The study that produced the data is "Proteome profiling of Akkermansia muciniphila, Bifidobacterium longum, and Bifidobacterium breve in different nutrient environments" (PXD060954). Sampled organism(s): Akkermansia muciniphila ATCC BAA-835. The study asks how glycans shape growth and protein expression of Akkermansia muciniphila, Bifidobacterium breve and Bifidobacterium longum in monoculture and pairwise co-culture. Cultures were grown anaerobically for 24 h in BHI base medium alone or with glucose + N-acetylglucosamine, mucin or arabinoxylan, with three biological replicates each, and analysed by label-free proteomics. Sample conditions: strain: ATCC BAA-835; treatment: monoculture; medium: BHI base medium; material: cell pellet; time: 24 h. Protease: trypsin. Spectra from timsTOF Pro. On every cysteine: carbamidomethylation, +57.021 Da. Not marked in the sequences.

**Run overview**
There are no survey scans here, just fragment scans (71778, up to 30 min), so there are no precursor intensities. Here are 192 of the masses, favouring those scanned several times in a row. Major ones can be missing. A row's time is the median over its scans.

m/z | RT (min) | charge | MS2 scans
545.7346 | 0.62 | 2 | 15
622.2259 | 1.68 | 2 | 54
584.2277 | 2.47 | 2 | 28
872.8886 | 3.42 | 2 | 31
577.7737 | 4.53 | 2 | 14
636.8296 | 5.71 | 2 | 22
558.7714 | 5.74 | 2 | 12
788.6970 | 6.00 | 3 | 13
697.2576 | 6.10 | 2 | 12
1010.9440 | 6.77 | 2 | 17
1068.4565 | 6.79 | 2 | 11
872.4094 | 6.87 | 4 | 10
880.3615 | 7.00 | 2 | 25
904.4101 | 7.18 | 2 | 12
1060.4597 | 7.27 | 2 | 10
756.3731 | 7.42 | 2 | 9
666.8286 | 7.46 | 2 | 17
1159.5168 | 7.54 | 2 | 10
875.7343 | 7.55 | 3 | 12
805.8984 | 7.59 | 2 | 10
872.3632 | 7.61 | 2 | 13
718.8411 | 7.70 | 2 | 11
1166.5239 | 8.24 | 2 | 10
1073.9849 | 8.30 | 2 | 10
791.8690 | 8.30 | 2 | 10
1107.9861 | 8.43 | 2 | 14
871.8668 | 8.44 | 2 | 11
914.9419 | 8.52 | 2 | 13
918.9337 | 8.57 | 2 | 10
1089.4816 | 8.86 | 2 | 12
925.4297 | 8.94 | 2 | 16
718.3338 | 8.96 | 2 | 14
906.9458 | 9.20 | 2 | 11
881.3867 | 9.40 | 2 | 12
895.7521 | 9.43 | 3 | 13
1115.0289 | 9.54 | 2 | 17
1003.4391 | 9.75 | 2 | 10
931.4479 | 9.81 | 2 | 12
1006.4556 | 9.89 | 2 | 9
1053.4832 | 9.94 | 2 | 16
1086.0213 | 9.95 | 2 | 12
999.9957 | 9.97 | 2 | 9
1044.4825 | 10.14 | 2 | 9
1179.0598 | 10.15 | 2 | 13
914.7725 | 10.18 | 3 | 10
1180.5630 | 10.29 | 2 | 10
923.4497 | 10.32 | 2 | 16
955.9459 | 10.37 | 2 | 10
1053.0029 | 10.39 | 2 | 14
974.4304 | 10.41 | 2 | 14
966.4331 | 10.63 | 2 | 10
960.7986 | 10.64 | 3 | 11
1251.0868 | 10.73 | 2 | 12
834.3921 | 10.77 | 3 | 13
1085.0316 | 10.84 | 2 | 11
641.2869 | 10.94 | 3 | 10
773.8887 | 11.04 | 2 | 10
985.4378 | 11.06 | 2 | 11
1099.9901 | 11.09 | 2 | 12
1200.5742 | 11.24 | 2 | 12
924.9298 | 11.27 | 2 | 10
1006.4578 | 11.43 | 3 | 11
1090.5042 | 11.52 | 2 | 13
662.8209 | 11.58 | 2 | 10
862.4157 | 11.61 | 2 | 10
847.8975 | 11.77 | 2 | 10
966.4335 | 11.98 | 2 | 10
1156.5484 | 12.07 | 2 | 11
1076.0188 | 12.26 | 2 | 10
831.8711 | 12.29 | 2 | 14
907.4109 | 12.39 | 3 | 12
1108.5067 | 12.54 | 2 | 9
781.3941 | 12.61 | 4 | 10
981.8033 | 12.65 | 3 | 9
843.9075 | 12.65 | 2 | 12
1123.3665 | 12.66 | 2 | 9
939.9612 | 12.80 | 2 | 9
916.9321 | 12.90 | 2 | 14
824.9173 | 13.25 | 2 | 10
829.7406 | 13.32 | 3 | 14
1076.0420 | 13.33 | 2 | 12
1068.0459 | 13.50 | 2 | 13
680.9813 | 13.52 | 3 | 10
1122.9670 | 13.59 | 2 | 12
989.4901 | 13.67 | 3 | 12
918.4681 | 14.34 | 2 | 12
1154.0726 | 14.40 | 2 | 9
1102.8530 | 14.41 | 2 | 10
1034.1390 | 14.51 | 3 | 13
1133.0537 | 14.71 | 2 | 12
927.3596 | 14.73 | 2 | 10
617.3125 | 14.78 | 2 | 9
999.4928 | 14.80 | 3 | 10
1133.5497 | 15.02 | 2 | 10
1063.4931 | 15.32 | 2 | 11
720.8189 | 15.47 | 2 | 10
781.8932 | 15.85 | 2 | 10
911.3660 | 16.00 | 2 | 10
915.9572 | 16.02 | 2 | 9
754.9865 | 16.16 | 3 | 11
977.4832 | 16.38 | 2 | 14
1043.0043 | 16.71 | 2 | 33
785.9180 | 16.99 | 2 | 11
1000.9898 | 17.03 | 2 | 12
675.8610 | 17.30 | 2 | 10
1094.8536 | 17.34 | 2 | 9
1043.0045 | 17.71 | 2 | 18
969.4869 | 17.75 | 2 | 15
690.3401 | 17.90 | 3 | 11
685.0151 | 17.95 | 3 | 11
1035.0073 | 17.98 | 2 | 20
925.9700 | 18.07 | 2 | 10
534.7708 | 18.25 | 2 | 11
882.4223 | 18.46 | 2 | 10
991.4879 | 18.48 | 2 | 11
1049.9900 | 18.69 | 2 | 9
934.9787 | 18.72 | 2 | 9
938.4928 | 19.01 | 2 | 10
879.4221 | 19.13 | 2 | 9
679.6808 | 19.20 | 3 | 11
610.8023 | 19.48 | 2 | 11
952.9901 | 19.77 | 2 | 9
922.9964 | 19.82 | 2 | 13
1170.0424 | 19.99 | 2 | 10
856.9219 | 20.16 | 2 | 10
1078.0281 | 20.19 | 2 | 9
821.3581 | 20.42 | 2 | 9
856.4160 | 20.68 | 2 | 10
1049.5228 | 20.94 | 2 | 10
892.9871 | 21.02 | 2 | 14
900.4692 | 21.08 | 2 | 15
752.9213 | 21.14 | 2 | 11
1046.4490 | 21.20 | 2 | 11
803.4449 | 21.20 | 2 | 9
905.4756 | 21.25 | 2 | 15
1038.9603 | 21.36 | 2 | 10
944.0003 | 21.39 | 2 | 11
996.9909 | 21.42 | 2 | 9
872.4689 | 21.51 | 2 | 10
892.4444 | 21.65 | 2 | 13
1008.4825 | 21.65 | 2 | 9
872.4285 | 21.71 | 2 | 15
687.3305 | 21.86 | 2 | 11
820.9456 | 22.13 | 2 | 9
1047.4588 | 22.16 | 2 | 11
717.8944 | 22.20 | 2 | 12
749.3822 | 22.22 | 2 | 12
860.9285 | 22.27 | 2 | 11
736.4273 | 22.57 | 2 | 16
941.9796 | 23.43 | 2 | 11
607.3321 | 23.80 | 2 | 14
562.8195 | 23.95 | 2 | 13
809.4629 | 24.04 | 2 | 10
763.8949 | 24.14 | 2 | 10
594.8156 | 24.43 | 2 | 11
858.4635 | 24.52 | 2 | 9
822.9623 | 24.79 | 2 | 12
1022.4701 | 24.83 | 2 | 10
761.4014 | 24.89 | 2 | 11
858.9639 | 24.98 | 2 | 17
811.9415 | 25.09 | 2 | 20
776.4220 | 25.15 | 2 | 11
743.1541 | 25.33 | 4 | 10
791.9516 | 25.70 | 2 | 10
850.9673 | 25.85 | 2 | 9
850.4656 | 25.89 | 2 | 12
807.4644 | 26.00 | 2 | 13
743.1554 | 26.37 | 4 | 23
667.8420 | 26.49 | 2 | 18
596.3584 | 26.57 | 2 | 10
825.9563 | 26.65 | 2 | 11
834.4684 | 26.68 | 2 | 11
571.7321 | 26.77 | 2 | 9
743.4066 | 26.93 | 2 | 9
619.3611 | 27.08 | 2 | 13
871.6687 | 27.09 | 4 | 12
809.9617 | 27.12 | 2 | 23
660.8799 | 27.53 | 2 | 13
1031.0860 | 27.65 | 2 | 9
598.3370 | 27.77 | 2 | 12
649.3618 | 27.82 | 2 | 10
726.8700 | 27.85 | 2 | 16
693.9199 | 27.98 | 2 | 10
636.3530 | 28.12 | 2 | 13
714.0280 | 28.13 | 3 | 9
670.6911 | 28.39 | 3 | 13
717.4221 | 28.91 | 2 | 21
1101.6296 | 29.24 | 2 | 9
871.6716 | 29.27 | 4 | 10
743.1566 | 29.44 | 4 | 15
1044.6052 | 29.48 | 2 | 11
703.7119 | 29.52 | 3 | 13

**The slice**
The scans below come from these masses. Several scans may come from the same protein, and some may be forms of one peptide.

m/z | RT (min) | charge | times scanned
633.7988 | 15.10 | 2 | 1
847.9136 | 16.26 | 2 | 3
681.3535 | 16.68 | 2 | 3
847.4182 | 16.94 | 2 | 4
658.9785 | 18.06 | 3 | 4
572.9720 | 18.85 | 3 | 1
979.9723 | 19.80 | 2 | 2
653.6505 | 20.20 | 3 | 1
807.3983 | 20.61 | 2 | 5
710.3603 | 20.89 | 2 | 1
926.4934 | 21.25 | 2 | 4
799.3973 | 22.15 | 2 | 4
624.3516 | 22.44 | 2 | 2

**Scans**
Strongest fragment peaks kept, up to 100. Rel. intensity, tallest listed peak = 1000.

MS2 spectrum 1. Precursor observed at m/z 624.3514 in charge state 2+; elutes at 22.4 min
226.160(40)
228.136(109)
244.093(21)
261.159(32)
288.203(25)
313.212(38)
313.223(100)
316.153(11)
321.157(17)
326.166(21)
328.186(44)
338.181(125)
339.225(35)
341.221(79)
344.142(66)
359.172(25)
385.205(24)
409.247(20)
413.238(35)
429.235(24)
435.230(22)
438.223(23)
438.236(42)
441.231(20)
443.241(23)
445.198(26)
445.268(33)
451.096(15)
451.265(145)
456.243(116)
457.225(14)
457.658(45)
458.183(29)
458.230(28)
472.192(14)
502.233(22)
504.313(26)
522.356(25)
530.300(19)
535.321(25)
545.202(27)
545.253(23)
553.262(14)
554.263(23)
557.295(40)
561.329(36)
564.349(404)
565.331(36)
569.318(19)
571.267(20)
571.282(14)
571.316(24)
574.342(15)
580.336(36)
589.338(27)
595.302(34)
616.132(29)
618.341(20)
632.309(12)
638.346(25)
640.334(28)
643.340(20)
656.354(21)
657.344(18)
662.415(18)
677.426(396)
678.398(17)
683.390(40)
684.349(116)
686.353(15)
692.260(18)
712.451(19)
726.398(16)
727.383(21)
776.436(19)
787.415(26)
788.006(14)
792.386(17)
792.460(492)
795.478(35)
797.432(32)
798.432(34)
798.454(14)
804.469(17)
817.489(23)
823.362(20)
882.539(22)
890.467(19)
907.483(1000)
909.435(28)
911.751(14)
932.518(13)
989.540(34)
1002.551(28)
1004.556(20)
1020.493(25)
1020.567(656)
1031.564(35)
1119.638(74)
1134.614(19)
Sequences that fit: {"AGVIDDLILYR": 0.99}
Interpreted peaks:
907.483	y7
1020.567	y8
792.460	y6
564.349	y4
677.426	y5
451.265	y3
338.181	y2
456.243	b5
684.349	b7
228.136	b3
313.223	a4
341.221	b4
1119.638	y9
344.142	internal IDD
328.186	internal VID
438.236	b5-H2O
339.225	y5++
797.432	b8
1002.551	y8-H2O
385.205	internal GVID
656.354	a7
571.267	b6
890.467	y7-NH3
321.157	y2-NH3
457.225	internal IDDL
553.262	b6-H2O

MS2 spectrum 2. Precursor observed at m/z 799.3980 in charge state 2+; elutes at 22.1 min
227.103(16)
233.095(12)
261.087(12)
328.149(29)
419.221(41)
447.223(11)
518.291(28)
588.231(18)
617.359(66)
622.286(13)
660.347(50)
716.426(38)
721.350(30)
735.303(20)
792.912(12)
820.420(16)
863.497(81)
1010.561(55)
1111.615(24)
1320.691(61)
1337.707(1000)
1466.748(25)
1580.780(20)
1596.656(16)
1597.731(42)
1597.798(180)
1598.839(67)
Sequences that fit: {"MEPETFFVVVNASK": 0.99}
Interpreted peaks:
1337.707	y12
863.497	y8
617.359	y6
1320.691	y12-NH3
1010.561	y9
660.347	y12-H2O++
419.221	y4
716.426	y7
721.350	internal PETFFV
328.149	internal PET
518.291	y5
1466.748	y13
1111.615	y10
735.303	b6
588.231	b5
227.103	internal EP
622.286	internal PETFF
233.095	a2
261.087	b2

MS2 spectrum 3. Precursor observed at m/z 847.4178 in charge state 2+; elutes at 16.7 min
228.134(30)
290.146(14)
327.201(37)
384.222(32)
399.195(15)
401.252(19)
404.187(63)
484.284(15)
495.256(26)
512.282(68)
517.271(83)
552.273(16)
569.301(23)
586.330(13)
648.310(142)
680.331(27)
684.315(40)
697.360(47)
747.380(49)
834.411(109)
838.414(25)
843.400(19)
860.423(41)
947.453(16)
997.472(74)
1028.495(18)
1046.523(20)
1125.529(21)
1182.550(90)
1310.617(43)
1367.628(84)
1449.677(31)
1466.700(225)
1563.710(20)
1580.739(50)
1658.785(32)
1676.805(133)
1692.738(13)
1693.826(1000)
Sequences that fit: {"LNVGQGQYSVMLNDR": 0.99}
Interpreted peaks:
1693.826	p
1466.700	y13
648.310	y5
834.411	y7
1182.550	y10
1367.628	y12
517.271	y4
997.472	y8
512.282	b5
404.187	y3
1580.739	y14
747.380	y6
697.360	b7
1310.617	y11
860.423	b8
684.315	y12++
327.201	b3
384.222	b4
1449.677	y13-NH3
228.134	b2
680.331	b7-NH3
495.256	b5-NH3
838.414	p-H2O++
569.301	b6
1125.529	y9
1563.710	y14-NH3
1046.523	b10
843.400	b8-NH3
947.453	b9
552.273	b6-NH3
484.284	a5
399.195	internal NVGQ
290.146	y2

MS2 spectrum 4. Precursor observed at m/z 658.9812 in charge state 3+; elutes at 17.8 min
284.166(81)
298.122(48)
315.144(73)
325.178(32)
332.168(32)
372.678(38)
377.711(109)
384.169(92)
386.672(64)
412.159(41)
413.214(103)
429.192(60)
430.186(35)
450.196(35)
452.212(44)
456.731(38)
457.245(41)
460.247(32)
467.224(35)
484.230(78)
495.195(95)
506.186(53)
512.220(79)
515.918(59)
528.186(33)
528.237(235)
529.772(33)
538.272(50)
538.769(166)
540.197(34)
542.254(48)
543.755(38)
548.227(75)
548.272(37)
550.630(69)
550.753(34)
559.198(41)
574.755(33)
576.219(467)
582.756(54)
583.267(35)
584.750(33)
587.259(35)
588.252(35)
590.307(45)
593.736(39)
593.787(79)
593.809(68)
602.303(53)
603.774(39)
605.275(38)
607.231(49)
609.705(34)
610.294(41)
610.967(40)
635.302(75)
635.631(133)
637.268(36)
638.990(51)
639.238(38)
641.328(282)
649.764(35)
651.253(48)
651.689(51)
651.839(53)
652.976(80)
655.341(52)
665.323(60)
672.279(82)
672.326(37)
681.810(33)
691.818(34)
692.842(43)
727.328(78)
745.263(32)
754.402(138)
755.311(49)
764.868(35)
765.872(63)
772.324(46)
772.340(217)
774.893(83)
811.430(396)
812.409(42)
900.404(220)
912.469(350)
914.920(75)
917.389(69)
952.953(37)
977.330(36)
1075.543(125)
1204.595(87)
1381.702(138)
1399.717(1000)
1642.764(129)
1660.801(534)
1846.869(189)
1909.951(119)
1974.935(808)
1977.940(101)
Sequences that fit: {"AGWNM[Oxidation]PVQYTGILDEHK": 0.99}
Interpreted peaks:
1399.717	y12
1974.935	p
1660.801	y14
576.219	b5
811.430	y7
912.469	y8
641.328	y5
528.237	y4
900.404	b8
772.340	b7
1846.869	y15
754.402	y6
1381.702	y12-H2O
635.631	y16+++ isotope
1642.764	y14-H2O
1075.543	y9
377.711	y6++
413.214	y3
652.976	p-H2O+++
593.787	y10-NH3++
548.227	a5
635.302	y16+++
914.920	b16++
315.144	b3
429.192	b4
651.839	y11++
602.303	y10++
538.272	y9++
755.311	b7-NH3
412.159	b4-NH3
559.198	b5-NH3
764.868	y13-H2O++
450.196	internal QYTG

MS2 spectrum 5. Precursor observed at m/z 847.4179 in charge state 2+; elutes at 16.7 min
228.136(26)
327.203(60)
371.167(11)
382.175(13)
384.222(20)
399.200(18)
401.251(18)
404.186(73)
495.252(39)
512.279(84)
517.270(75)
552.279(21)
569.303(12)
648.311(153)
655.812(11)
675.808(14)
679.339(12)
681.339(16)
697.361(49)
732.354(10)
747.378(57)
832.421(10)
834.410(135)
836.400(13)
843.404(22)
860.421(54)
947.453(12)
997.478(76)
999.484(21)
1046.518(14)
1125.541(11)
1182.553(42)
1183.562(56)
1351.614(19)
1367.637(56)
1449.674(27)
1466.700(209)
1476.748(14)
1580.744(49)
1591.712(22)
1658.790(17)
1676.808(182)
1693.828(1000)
Same precursor as scan 3 and at about the same time. The peaks in common include scan 3's y6, y7, y8, y9, y10, y12, y13 and y14.
Sequences that fit: {"LNVGQGQYSVMLNDR": 0.99}
Interpreted peaks:
1693.828	p
1466.700	y13
648.311	y5
834.410	y7
512.279	b5
997.478	y8
517.270	y4
404.186	y3
327.203	b3
747.378	y6
1183.562	y10 isotope
1367.637	y12
860.421	b8
697.361	b7
1580.744	y14
1182.553	y10
495.252	b5-NH3
1449.674	y13-NH3
228.136	b2
843.404	b8-NH3
552.279	b6-NH3
384.222	b4
399.200	internal NVGQ
1046.518	b10
675.808	y12-NH3++
947.453	b9
569.303	b6
655.812	y11++
371.167	internal GQGQ
1125.541	y9

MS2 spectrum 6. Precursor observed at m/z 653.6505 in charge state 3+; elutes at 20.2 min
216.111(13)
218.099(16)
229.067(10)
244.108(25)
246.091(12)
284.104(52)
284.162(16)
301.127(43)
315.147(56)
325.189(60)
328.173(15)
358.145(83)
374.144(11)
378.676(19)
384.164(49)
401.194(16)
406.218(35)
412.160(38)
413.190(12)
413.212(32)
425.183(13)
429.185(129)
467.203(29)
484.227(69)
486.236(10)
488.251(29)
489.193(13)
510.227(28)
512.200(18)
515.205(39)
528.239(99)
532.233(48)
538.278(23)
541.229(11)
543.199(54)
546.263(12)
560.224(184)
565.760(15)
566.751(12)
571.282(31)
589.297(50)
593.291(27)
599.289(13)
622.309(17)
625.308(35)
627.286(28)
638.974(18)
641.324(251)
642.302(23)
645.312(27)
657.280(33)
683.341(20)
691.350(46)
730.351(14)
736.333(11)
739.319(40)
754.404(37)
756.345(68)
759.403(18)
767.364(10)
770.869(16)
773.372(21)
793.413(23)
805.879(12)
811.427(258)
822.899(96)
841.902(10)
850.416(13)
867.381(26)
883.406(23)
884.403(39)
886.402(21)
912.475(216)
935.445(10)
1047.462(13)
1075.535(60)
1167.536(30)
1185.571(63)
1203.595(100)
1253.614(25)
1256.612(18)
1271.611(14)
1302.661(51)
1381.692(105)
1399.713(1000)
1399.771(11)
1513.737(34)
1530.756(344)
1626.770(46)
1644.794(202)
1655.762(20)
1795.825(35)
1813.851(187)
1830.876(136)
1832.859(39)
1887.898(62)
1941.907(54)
Against scan 4, the neutral mass is about 15.99 Da lighter. The peaks in common include scan 4's y3, y4, y5, y6, y7, y8, y9 and y12. Moved by the same mass: that scan's b5 to 560.224, b7 to 756.345, b8 to 884.403, y14 to 1644.794, y15 to 1830.876.
Sequences that fit: {"AGWNMPVQYTGILDEHK": 0.99}
Interpreted peaks:
1399.713	y12
1530.756	y13
811.427	y7
641.324	y5
912.475	y8
1644.794	y14
1813.851	y15-NH3
560.224	b5
1830.876	y15
429.185	b4
1381.692	y12-H2O
1203.595	y10
528.239	y4
822.899	y14++
756.345	b7
1887.898	y16
1075.535	y9
315.147	b3
543.199	b5-NH3
1302.661	y11
589.297	internal PVQYT
532.233	a5
691.350	y12-H2O++
301.127	internal WN
739.319	b7-NH3
884.403	b8
412.160	b4-NH3
754.404	y6
406.218	y7++
1513.737	y13-NH3
657.280	b6
413.212	y3
488.251	internal PVQY
510.227	y4-H2O
593.291	y10-H2O++
867.381	b8-NH3
244.108	internal GW
793.413	y7-H2O
401.194	a4
1047.462	b9
216.111	internal GW-CO
246.091	internal NM
935.445	y16-H2O++

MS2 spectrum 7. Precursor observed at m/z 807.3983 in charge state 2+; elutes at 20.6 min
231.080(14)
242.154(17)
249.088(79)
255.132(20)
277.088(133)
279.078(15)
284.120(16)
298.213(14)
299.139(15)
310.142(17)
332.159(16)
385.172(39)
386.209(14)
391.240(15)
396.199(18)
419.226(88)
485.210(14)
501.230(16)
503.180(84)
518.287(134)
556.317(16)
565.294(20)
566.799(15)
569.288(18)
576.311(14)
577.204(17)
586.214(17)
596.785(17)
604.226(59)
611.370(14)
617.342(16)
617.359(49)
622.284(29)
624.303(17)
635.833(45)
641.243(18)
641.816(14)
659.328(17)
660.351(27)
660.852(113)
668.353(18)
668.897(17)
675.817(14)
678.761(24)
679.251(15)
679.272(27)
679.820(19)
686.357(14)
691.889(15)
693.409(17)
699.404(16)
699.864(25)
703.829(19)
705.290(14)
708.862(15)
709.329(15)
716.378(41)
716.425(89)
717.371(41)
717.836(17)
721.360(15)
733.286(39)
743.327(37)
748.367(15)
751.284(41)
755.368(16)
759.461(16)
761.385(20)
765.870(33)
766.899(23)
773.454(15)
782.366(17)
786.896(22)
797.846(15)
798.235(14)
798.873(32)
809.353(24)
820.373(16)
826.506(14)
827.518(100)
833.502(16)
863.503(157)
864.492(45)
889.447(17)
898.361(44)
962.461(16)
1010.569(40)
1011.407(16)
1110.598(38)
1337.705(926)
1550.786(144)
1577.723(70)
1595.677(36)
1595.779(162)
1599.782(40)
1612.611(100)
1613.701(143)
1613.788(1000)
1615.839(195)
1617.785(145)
Against scan 2, this peptide measures about 16.00 Da heavier. Recurring here: that scan's y4, y5, y6, y7, y8, y9 and y12. Moved by the same mass: scan 2's b2 to 277.088, b5 to 604.226.
Sequences that fit: {"M[Oxidation]EPETFFVVVNASK": 0.99}
Interpreted peaks:
1613.788	p
1337.705	y12
863.503	y8
518.287	y5
277.088	b2
660.852	y12-NH3++
716.425	y7
419.226	y4
503.180	b4
249.088	a2
604.226	b5
617.359	y6
898.361	b7
751.284	b6
1010.569	y9
733.286	b6-H2O
798.873	p-NH3++
622.284	internal PETFF
660.351	y12-H2O++
586.214	b5-H2O
556.317	y10++
699.404	y7-NH3
298.213	internal VVV

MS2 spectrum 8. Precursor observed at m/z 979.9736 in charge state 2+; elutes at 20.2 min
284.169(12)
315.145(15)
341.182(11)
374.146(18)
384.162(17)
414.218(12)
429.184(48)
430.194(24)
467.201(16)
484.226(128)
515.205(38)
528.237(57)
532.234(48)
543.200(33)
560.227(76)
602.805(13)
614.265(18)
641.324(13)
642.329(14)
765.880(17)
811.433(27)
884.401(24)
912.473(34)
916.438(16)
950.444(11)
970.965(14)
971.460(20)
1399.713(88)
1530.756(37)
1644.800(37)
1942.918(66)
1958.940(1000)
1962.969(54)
The same neutral mass as scan 6, at another charge and at about the same time. Recurring here: that scan's b8, y4, y5, y7, y8, y12, y13 and y14.
Sequences that fit: {"AGWNMPVQYTGILDEHK": 0.99}
Interpreted peaks:
1958.940	p
1399.713	y12
560.227	b5
528.237	y4
429.184	b4
532.234	a5
1530.756	y13
1644.800	y14
912.473	y8
543.200	b5-NH3
811.433	y7
884.401	b8
971.460	p-NH3++
765.880	y13++
315.145	b3
970.965	p-H2O++
641.324	y5
284.169	y2

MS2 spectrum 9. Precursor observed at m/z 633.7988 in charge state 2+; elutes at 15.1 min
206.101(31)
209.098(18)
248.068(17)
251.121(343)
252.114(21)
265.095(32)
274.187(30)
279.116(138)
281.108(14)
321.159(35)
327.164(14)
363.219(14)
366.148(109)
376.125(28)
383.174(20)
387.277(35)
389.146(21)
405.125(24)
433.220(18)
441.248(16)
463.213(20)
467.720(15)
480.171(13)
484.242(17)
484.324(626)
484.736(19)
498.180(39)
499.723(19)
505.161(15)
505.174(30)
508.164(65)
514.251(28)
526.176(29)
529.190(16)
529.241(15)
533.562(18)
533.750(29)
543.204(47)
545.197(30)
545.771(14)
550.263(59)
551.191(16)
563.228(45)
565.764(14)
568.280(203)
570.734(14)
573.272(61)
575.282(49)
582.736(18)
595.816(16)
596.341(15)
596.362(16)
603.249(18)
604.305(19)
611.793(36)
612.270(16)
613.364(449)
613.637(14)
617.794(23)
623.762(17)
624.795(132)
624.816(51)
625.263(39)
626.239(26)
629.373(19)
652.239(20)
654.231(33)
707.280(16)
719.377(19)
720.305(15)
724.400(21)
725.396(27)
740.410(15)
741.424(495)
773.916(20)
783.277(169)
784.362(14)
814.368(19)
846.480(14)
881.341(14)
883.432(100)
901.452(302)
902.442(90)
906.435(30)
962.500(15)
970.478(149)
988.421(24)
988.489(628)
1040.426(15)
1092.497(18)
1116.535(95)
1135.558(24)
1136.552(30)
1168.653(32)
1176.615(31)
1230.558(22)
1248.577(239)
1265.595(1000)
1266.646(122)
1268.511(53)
Sequences that fit: {"MFSCQEPLVR": 0.99}
Interpreted peaks:
988.489	y8
484.324	y4
741.424	y6
613.364	y5
251.121	a2
901.452	y7
568.280	y9++
783.277	b6
970.478	y8-H2O
279.116	b2
624.795	p-H2O++
366.148	b3
883.432	y7-H2O
508.164	b4-H2O
498.180	a4
654.231	b5
274.187	y2
1136.552	y9 isotope
526.176	b4
376.125	internal SCQ
626.239	a5
1135.558	y9
724.400	y6-NH3
1092.497	b9
248.068	internal SC
596.341	y5-NH3

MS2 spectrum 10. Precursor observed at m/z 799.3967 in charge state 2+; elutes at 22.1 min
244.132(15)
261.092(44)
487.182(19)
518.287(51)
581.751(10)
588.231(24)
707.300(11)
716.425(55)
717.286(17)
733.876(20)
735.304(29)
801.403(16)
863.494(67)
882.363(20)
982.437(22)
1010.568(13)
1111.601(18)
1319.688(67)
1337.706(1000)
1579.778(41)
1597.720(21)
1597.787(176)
Same precursor as scan 2 and at about the same time. Recurring here: scan 2's b5, b6, y5, y7, y8, y9, y10 and y12.
Sequences that fit: {"MEPETFFVVVNASK": 0.99}
Interpreted peaks:
1337.706	y12
1597.787	p
863.494	y8
1319.688	y12-H2O
716.425	y7
518.287	y5
261.092	b2
735.304	b6
588.231	b5
733.876	y13++
882.363	b7
487.182	b4
1111.601	y10
717.286	b6-H2O
1010.568	y9
707.300	a6

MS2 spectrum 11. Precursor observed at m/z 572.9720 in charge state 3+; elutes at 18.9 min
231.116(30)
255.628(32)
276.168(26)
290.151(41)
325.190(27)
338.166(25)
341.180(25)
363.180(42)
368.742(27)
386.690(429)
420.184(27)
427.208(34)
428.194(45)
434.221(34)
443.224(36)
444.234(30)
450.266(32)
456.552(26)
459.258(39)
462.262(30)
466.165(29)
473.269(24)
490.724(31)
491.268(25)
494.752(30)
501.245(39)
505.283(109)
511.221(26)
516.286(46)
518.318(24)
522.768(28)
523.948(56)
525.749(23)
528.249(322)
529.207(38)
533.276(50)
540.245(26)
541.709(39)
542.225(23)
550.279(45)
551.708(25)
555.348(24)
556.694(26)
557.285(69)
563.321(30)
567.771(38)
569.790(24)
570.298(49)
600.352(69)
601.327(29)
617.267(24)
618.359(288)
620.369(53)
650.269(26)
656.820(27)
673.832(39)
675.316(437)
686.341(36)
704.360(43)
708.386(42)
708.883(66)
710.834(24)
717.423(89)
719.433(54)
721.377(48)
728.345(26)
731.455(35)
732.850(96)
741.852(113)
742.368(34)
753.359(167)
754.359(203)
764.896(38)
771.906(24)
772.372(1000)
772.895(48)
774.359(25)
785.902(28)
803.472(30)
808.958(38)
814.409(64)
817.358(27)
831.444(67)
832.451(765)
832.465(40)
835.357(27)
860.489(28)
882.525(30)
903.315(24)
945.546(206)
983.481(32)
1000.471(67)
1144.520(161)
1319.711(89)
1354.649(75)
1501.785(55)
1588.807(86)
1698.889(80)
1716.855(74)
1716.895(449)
Sequences that fit: {"KFGATLVDIPFTHDR": 0.99}
Interpreted peaks:
772.372	y6
832.451	b8
1716.895	p
675.316	y5
386.690	y6++
528.249	y4
618.359	b6
945.546	b9
754.359	y6-H2O
505.283	b5
717.423	b7
1588.807	y14
600.352	b6-H2O
1000.471	y8
721.377	y13++
550.279	y9++
290.151	y2
459.258	internal IPFT
443.224	y7++
434.221	y7-H2O++
427.208	y3
255.628	y4-H2O++
601.327	b6-NH3
785.902	y14-H2O++
511.221	y4-NH3
276.168	b2
338.166	y5++
473.269	b9++
771.906	b14++

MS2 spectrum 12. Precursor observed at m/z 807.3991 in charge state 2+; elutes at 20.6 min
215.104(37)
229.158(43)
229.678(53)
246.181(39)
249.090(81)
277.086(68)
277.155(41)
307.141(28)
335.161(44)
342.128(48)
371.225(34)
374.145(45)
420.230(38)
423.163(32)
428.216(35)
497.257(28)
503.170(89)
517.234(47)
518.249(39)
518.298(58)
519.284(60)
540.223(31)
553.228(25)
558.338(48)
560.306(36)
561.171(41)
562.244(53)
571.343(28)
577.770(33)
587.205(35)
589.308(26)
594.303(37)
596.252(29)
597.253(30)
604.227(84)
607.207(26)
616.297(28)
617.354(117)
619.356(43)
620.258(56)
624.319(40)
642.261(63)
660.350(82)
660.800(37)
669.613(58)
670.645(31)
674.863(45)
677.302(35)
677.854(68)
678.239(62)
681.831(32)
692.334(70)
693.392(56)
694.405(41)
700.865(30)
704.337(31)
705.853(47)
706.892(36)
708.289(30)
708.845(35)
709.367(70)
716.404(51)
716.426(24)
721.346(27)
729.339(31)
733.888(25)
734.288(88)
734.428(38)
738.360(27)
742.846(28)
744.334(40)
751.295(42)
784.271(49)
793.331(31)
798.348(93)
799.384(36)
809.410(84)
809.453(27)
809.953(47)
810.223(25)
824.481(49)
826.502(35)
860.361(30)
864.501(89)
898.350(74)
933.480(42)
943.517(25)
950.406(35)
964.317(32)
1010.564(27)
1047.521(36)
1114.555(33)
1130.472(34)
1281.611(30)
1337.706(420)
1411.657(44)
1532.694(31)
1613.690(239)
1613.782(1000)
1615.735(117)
Same precursor as scan 7 and at about the same time. Shared peaks include scan 7's b5, b6, b7, y5, y6, y7, y9 and y12.
Sequences that fit: {"M[Oxidation]EPETFFVVVNASK": 0.99}
Interpreted peaks:
1613.782	p
1337.706	y12
617.354	y6
604.227	b5
660.350	y12-H2O++
249.090	a2
898.350	b7
277.086	b2
518.298	y5
374.145	b3
751.295	b6
1010.564	y9
733.888	y13++
716.426	y7

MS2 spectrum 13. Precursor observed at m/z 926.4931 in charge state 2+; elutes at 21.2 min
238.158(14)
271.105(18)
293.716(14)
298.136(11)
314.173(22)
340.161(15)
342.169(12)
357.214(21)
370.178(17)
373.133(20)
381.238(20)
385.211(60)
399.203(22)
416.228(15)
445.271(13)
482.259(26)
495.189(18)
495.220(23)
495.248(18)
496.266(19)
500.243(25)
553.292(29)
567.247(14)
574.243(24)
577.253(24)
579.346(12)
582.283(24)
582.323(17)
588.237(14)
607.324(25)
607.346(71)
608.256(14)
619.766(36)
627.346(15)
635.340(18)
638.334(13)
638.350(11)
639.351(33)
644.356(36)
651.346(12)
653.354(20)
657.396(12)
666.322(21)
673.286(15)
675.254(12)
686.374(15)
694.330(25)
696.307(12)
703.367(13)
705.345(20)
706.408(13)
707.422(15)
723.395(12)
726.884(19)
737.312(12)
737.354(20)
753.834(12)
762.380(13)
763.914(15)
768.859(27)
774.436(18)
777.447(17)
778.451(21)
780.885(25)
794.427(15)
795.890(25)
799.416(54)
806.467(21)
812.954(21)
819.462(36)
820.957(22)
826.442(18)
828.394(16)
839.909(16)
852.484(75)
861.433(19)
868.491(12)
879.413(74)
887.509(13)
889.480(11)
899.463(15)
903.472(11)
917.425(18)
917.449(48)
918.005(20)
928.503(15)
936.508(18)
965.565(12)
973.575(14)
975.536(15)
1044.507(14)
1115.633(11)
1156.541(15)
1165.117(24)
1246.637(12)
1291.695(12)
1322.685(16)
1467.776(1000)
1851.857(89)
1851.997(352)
Sequences that fit: {"AIAEPPDGQPVAVIAEFK": 0.90}
Interpreted peaks:
1467.776	y14
879.413	b9
607.346	y5
385.211	b4
482.259	b5
694.330	b7
495.220	internal PPDGQ
357.214	a4
777.447	y7
973.575	y9
238.158	b3-H2O
706.408	y6
298.136	internal AEP

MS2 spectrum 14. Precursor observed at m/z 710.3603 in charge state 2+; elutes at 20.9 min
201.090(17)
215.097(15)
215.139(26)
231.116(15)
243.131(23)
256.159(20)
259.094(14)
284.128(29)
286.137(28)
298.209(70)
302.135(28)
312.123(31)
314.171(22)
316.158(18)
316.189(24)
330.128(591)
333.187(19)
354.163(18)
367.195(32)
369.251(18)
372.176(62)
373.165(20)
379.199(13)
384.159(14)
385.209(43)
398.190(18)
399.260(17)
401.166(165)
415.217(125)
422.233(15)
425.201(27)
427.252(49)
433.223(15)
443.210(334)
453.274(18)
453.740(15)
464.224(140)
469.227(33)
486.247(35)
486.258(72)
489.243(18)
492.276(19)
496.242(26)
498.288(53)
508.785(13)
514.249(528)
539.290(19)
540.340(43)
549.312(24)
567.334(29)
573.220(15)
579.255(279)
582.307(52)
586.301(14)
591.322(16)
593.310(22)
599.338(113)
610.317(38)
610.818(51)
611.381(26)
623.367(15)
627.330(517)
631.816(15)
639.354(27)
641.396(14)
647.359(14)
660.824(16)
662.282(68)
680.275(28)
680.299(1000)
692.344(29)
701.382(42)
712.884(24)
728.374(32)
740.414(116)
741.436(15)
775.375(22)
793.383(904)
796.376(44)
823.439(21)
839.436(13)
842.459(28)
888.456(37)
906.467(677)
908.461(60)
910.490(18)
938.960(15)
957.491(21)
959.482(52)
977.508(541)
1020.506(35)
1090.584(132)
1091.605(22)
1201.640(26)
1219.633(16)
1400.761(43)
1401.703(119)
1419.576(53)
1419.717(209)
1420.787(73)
Sequences that fit: {"AEEIALLTDMASR": 0.99}
Interpreted peaks:
680.299	y6
793.383	y7
906.467	y8
330.128	b3
977.508	y9
514.249	b5
627.330	b6
443.210	b4
579.255	y5
464.224	y4
1090.584	y10
415.217	a4
740.414	b7
599.338	a6
298.209	internal IAL
662.282	y6-H2O
372.176	internal EEI
959.482	y9-H2O
610.818	y11++ isotope
427.252	internal EIAL
610.317	y11++
888.456	y8-H2O
302.135	a3
425.201	b4-H2O
215.139	internal LT
496.242	b5-H2O
243.131	internal EI
314.171	internal EIA
775.375	y7-H2O
333.187	y3
316.158	y3-NH3
354.163	internal EEI-H2O
201.090	b2
399.260	internal ALLT
1219.633	y11
453.740	y8++

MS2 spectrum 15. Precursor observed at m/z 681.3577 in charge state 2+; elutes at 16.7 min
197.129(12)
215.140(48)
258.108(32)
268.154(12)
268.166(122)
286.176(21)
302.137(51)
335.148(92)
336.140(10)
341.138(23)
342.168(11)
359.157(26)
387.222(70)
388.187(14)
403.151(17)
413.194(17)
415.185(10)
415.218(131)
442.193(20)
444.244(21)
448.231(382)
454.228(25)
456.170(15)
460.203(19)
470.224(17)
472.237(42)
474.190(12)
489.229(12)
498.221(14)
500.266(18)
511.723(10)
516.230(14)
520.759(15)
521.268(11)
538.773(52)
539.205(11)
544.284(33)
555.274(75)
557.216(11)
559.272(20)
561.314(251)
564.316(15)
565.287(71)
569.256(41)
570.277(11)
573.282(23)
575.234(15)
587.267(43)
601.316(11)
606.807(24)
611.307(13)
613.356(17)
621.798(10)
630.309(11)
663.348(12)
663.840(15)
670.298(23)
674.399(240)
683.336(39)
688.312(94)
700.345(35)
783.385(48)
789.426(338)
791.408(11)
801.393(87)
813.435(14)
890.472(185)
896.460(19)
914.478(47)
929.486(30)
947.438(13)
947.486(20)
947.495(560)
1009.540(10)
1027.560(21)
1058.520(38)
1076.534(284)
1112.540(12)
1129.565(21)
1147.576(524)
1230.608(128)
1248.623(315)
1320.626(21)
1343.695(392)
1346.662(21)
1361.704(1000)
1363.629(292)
Sequences that fit: {"ITAEGTDLIICR": 0.99}
Interpreted peaks:
1361.704	p
947.495	y8
1147.576	y10
448.231	y3
789.426	y6
1248.623	y11
1076.534	y9
561.314	y4
674.399	y5
890.472	y7
415.218	b4
1230.608	y11-H2O
268.166	b3-H2O
688.312	b7
335.148	y2
801.393	b8
555.274	b6-H2O
565.287	y10-H2O++
387.222	a4
538.773	y9++
783.385	b8-H2O
215.140	b2
914.478	b9
472.237	b5
1058.520	y9-H2O
544.284	y4-NH3
258.108	internal AEG
929.486	y8-H2O
359.157	internal TAEG
454.228	b5-H2O
573.282	b6
670.298	b7-H2O
1129.565	y10-H2O
1027.560	b10
286.176	b3
444.244	a5
896.460	b9-H2O
197.129	b2-H2O

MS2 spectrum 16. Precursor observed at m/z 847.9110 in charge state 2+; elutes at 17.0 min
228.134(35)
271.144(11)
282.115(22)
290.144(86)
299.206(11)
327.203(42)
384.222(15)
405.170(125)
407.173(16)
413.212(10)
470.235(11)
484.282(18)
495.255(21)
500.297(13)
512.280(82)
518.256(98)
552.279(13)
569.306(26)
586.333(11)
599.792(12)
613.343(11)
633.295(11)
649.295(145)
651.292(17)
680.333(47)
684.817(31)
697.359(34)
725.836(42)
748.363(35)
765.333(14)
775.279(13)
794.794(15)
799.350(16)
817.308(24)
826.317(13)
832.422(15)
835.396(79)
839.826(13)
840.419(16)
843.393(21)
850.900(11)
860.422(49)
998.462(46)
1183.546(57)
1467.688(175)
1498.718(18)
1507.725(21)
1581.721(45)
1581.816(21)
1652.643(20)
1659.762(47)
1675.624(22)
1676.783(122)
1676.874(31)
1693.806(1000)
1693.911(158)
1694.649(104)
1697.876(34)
Relative to scan 5, this peptide measures about 0.99 Da heavier. Recurring here: that scan's b2, b3, b4, b5, b6, b7 and b8. Shifted by that mass: scan 5's y3 to 405.170, y4 to 518.256, y5 to 649.295, y6 to 748.363, y7 to 835.396.
Sequences that fit: {"LNVGQGQYSVMLN[Deamidated]DR": 0.99}
Interpreted peaks:
1467.688	y13
649.295	y5
405.170	y3
518.256	y4
290.144	y2
512.280	b5
835.396	y7
1183.546	y10
860.422	b8
680.333	b7-NH3
998.462	y8
1581.721	y14
327.203	b3
725.836	y13-NH3++
228.134	b2
748.363	y6
697.359	b7
684.817	y12++
569.306	b6
495.255	b5-NH3
843.393	b8-NH3
384.222	b4
552.279	b6-NH3
299.206	a3

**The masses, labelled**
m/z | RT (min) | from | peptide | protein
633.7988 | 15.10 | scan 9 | MFSCQEPLVR | ybeY
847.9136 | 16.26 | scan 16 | LNVGQGQYSVMLN[Deamidated]DR | gcvT
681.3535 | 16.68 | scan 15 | ITAEGTDLIICR | gcvT
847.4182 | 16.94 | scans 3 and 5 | LNVGQGQYSVMLNDR | gcvT
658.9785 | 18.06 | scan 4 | AGWNM[Oxidation]PVQYTGILDEHK | gcvT
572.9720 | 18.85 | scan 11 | KFGATLVDIPFTHDR | ybeY
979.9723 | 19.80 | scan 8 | AGWNMPVQYTGILDEHK | gcvT
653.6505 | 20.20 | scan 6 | AGWNMPVQYTGILDEHK | gcvT
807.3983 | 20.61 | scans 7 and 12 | M[Oxidation]EPETFFVVVNASK | gcvT
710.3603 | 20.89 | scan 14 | AEEIALLTDMASR | indole-3-glycerol-phosphate synthase (B2ULG7)
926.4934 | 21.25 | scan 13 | AIAEPPDGQPVAVIAEFK | indole-3-glycerol-phosphate synthase (B2ULG7)
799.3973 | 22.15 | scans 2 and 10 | MEPETFFVVVNASK | gcvT
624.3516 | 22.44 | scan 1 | AGVIDDLILYR | gcvT

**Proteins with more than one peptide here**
- Scans 1, 2, 3, 4, 5, 6, 7, 8, 10, 12, 15 and 16: 5 peptides of Aminomethyltransferase (gcvT, B2UNH2). These scans cover residues 26-42, 81-120 and 177-188 of its 361 residues.
- Scans 9 and 11: 2 peptides of Endoribonuclease YbeY (ybeY, B2UMF7). These scans cover residues 137-161 of its 165 residues.
- Scans 13 and 14: 2 peptides of indole-3-glycerol-phosphate synthase (Amuc_1533, B2ULG7). These scans cover residues 11-23 and 40-57 of its 261 residues.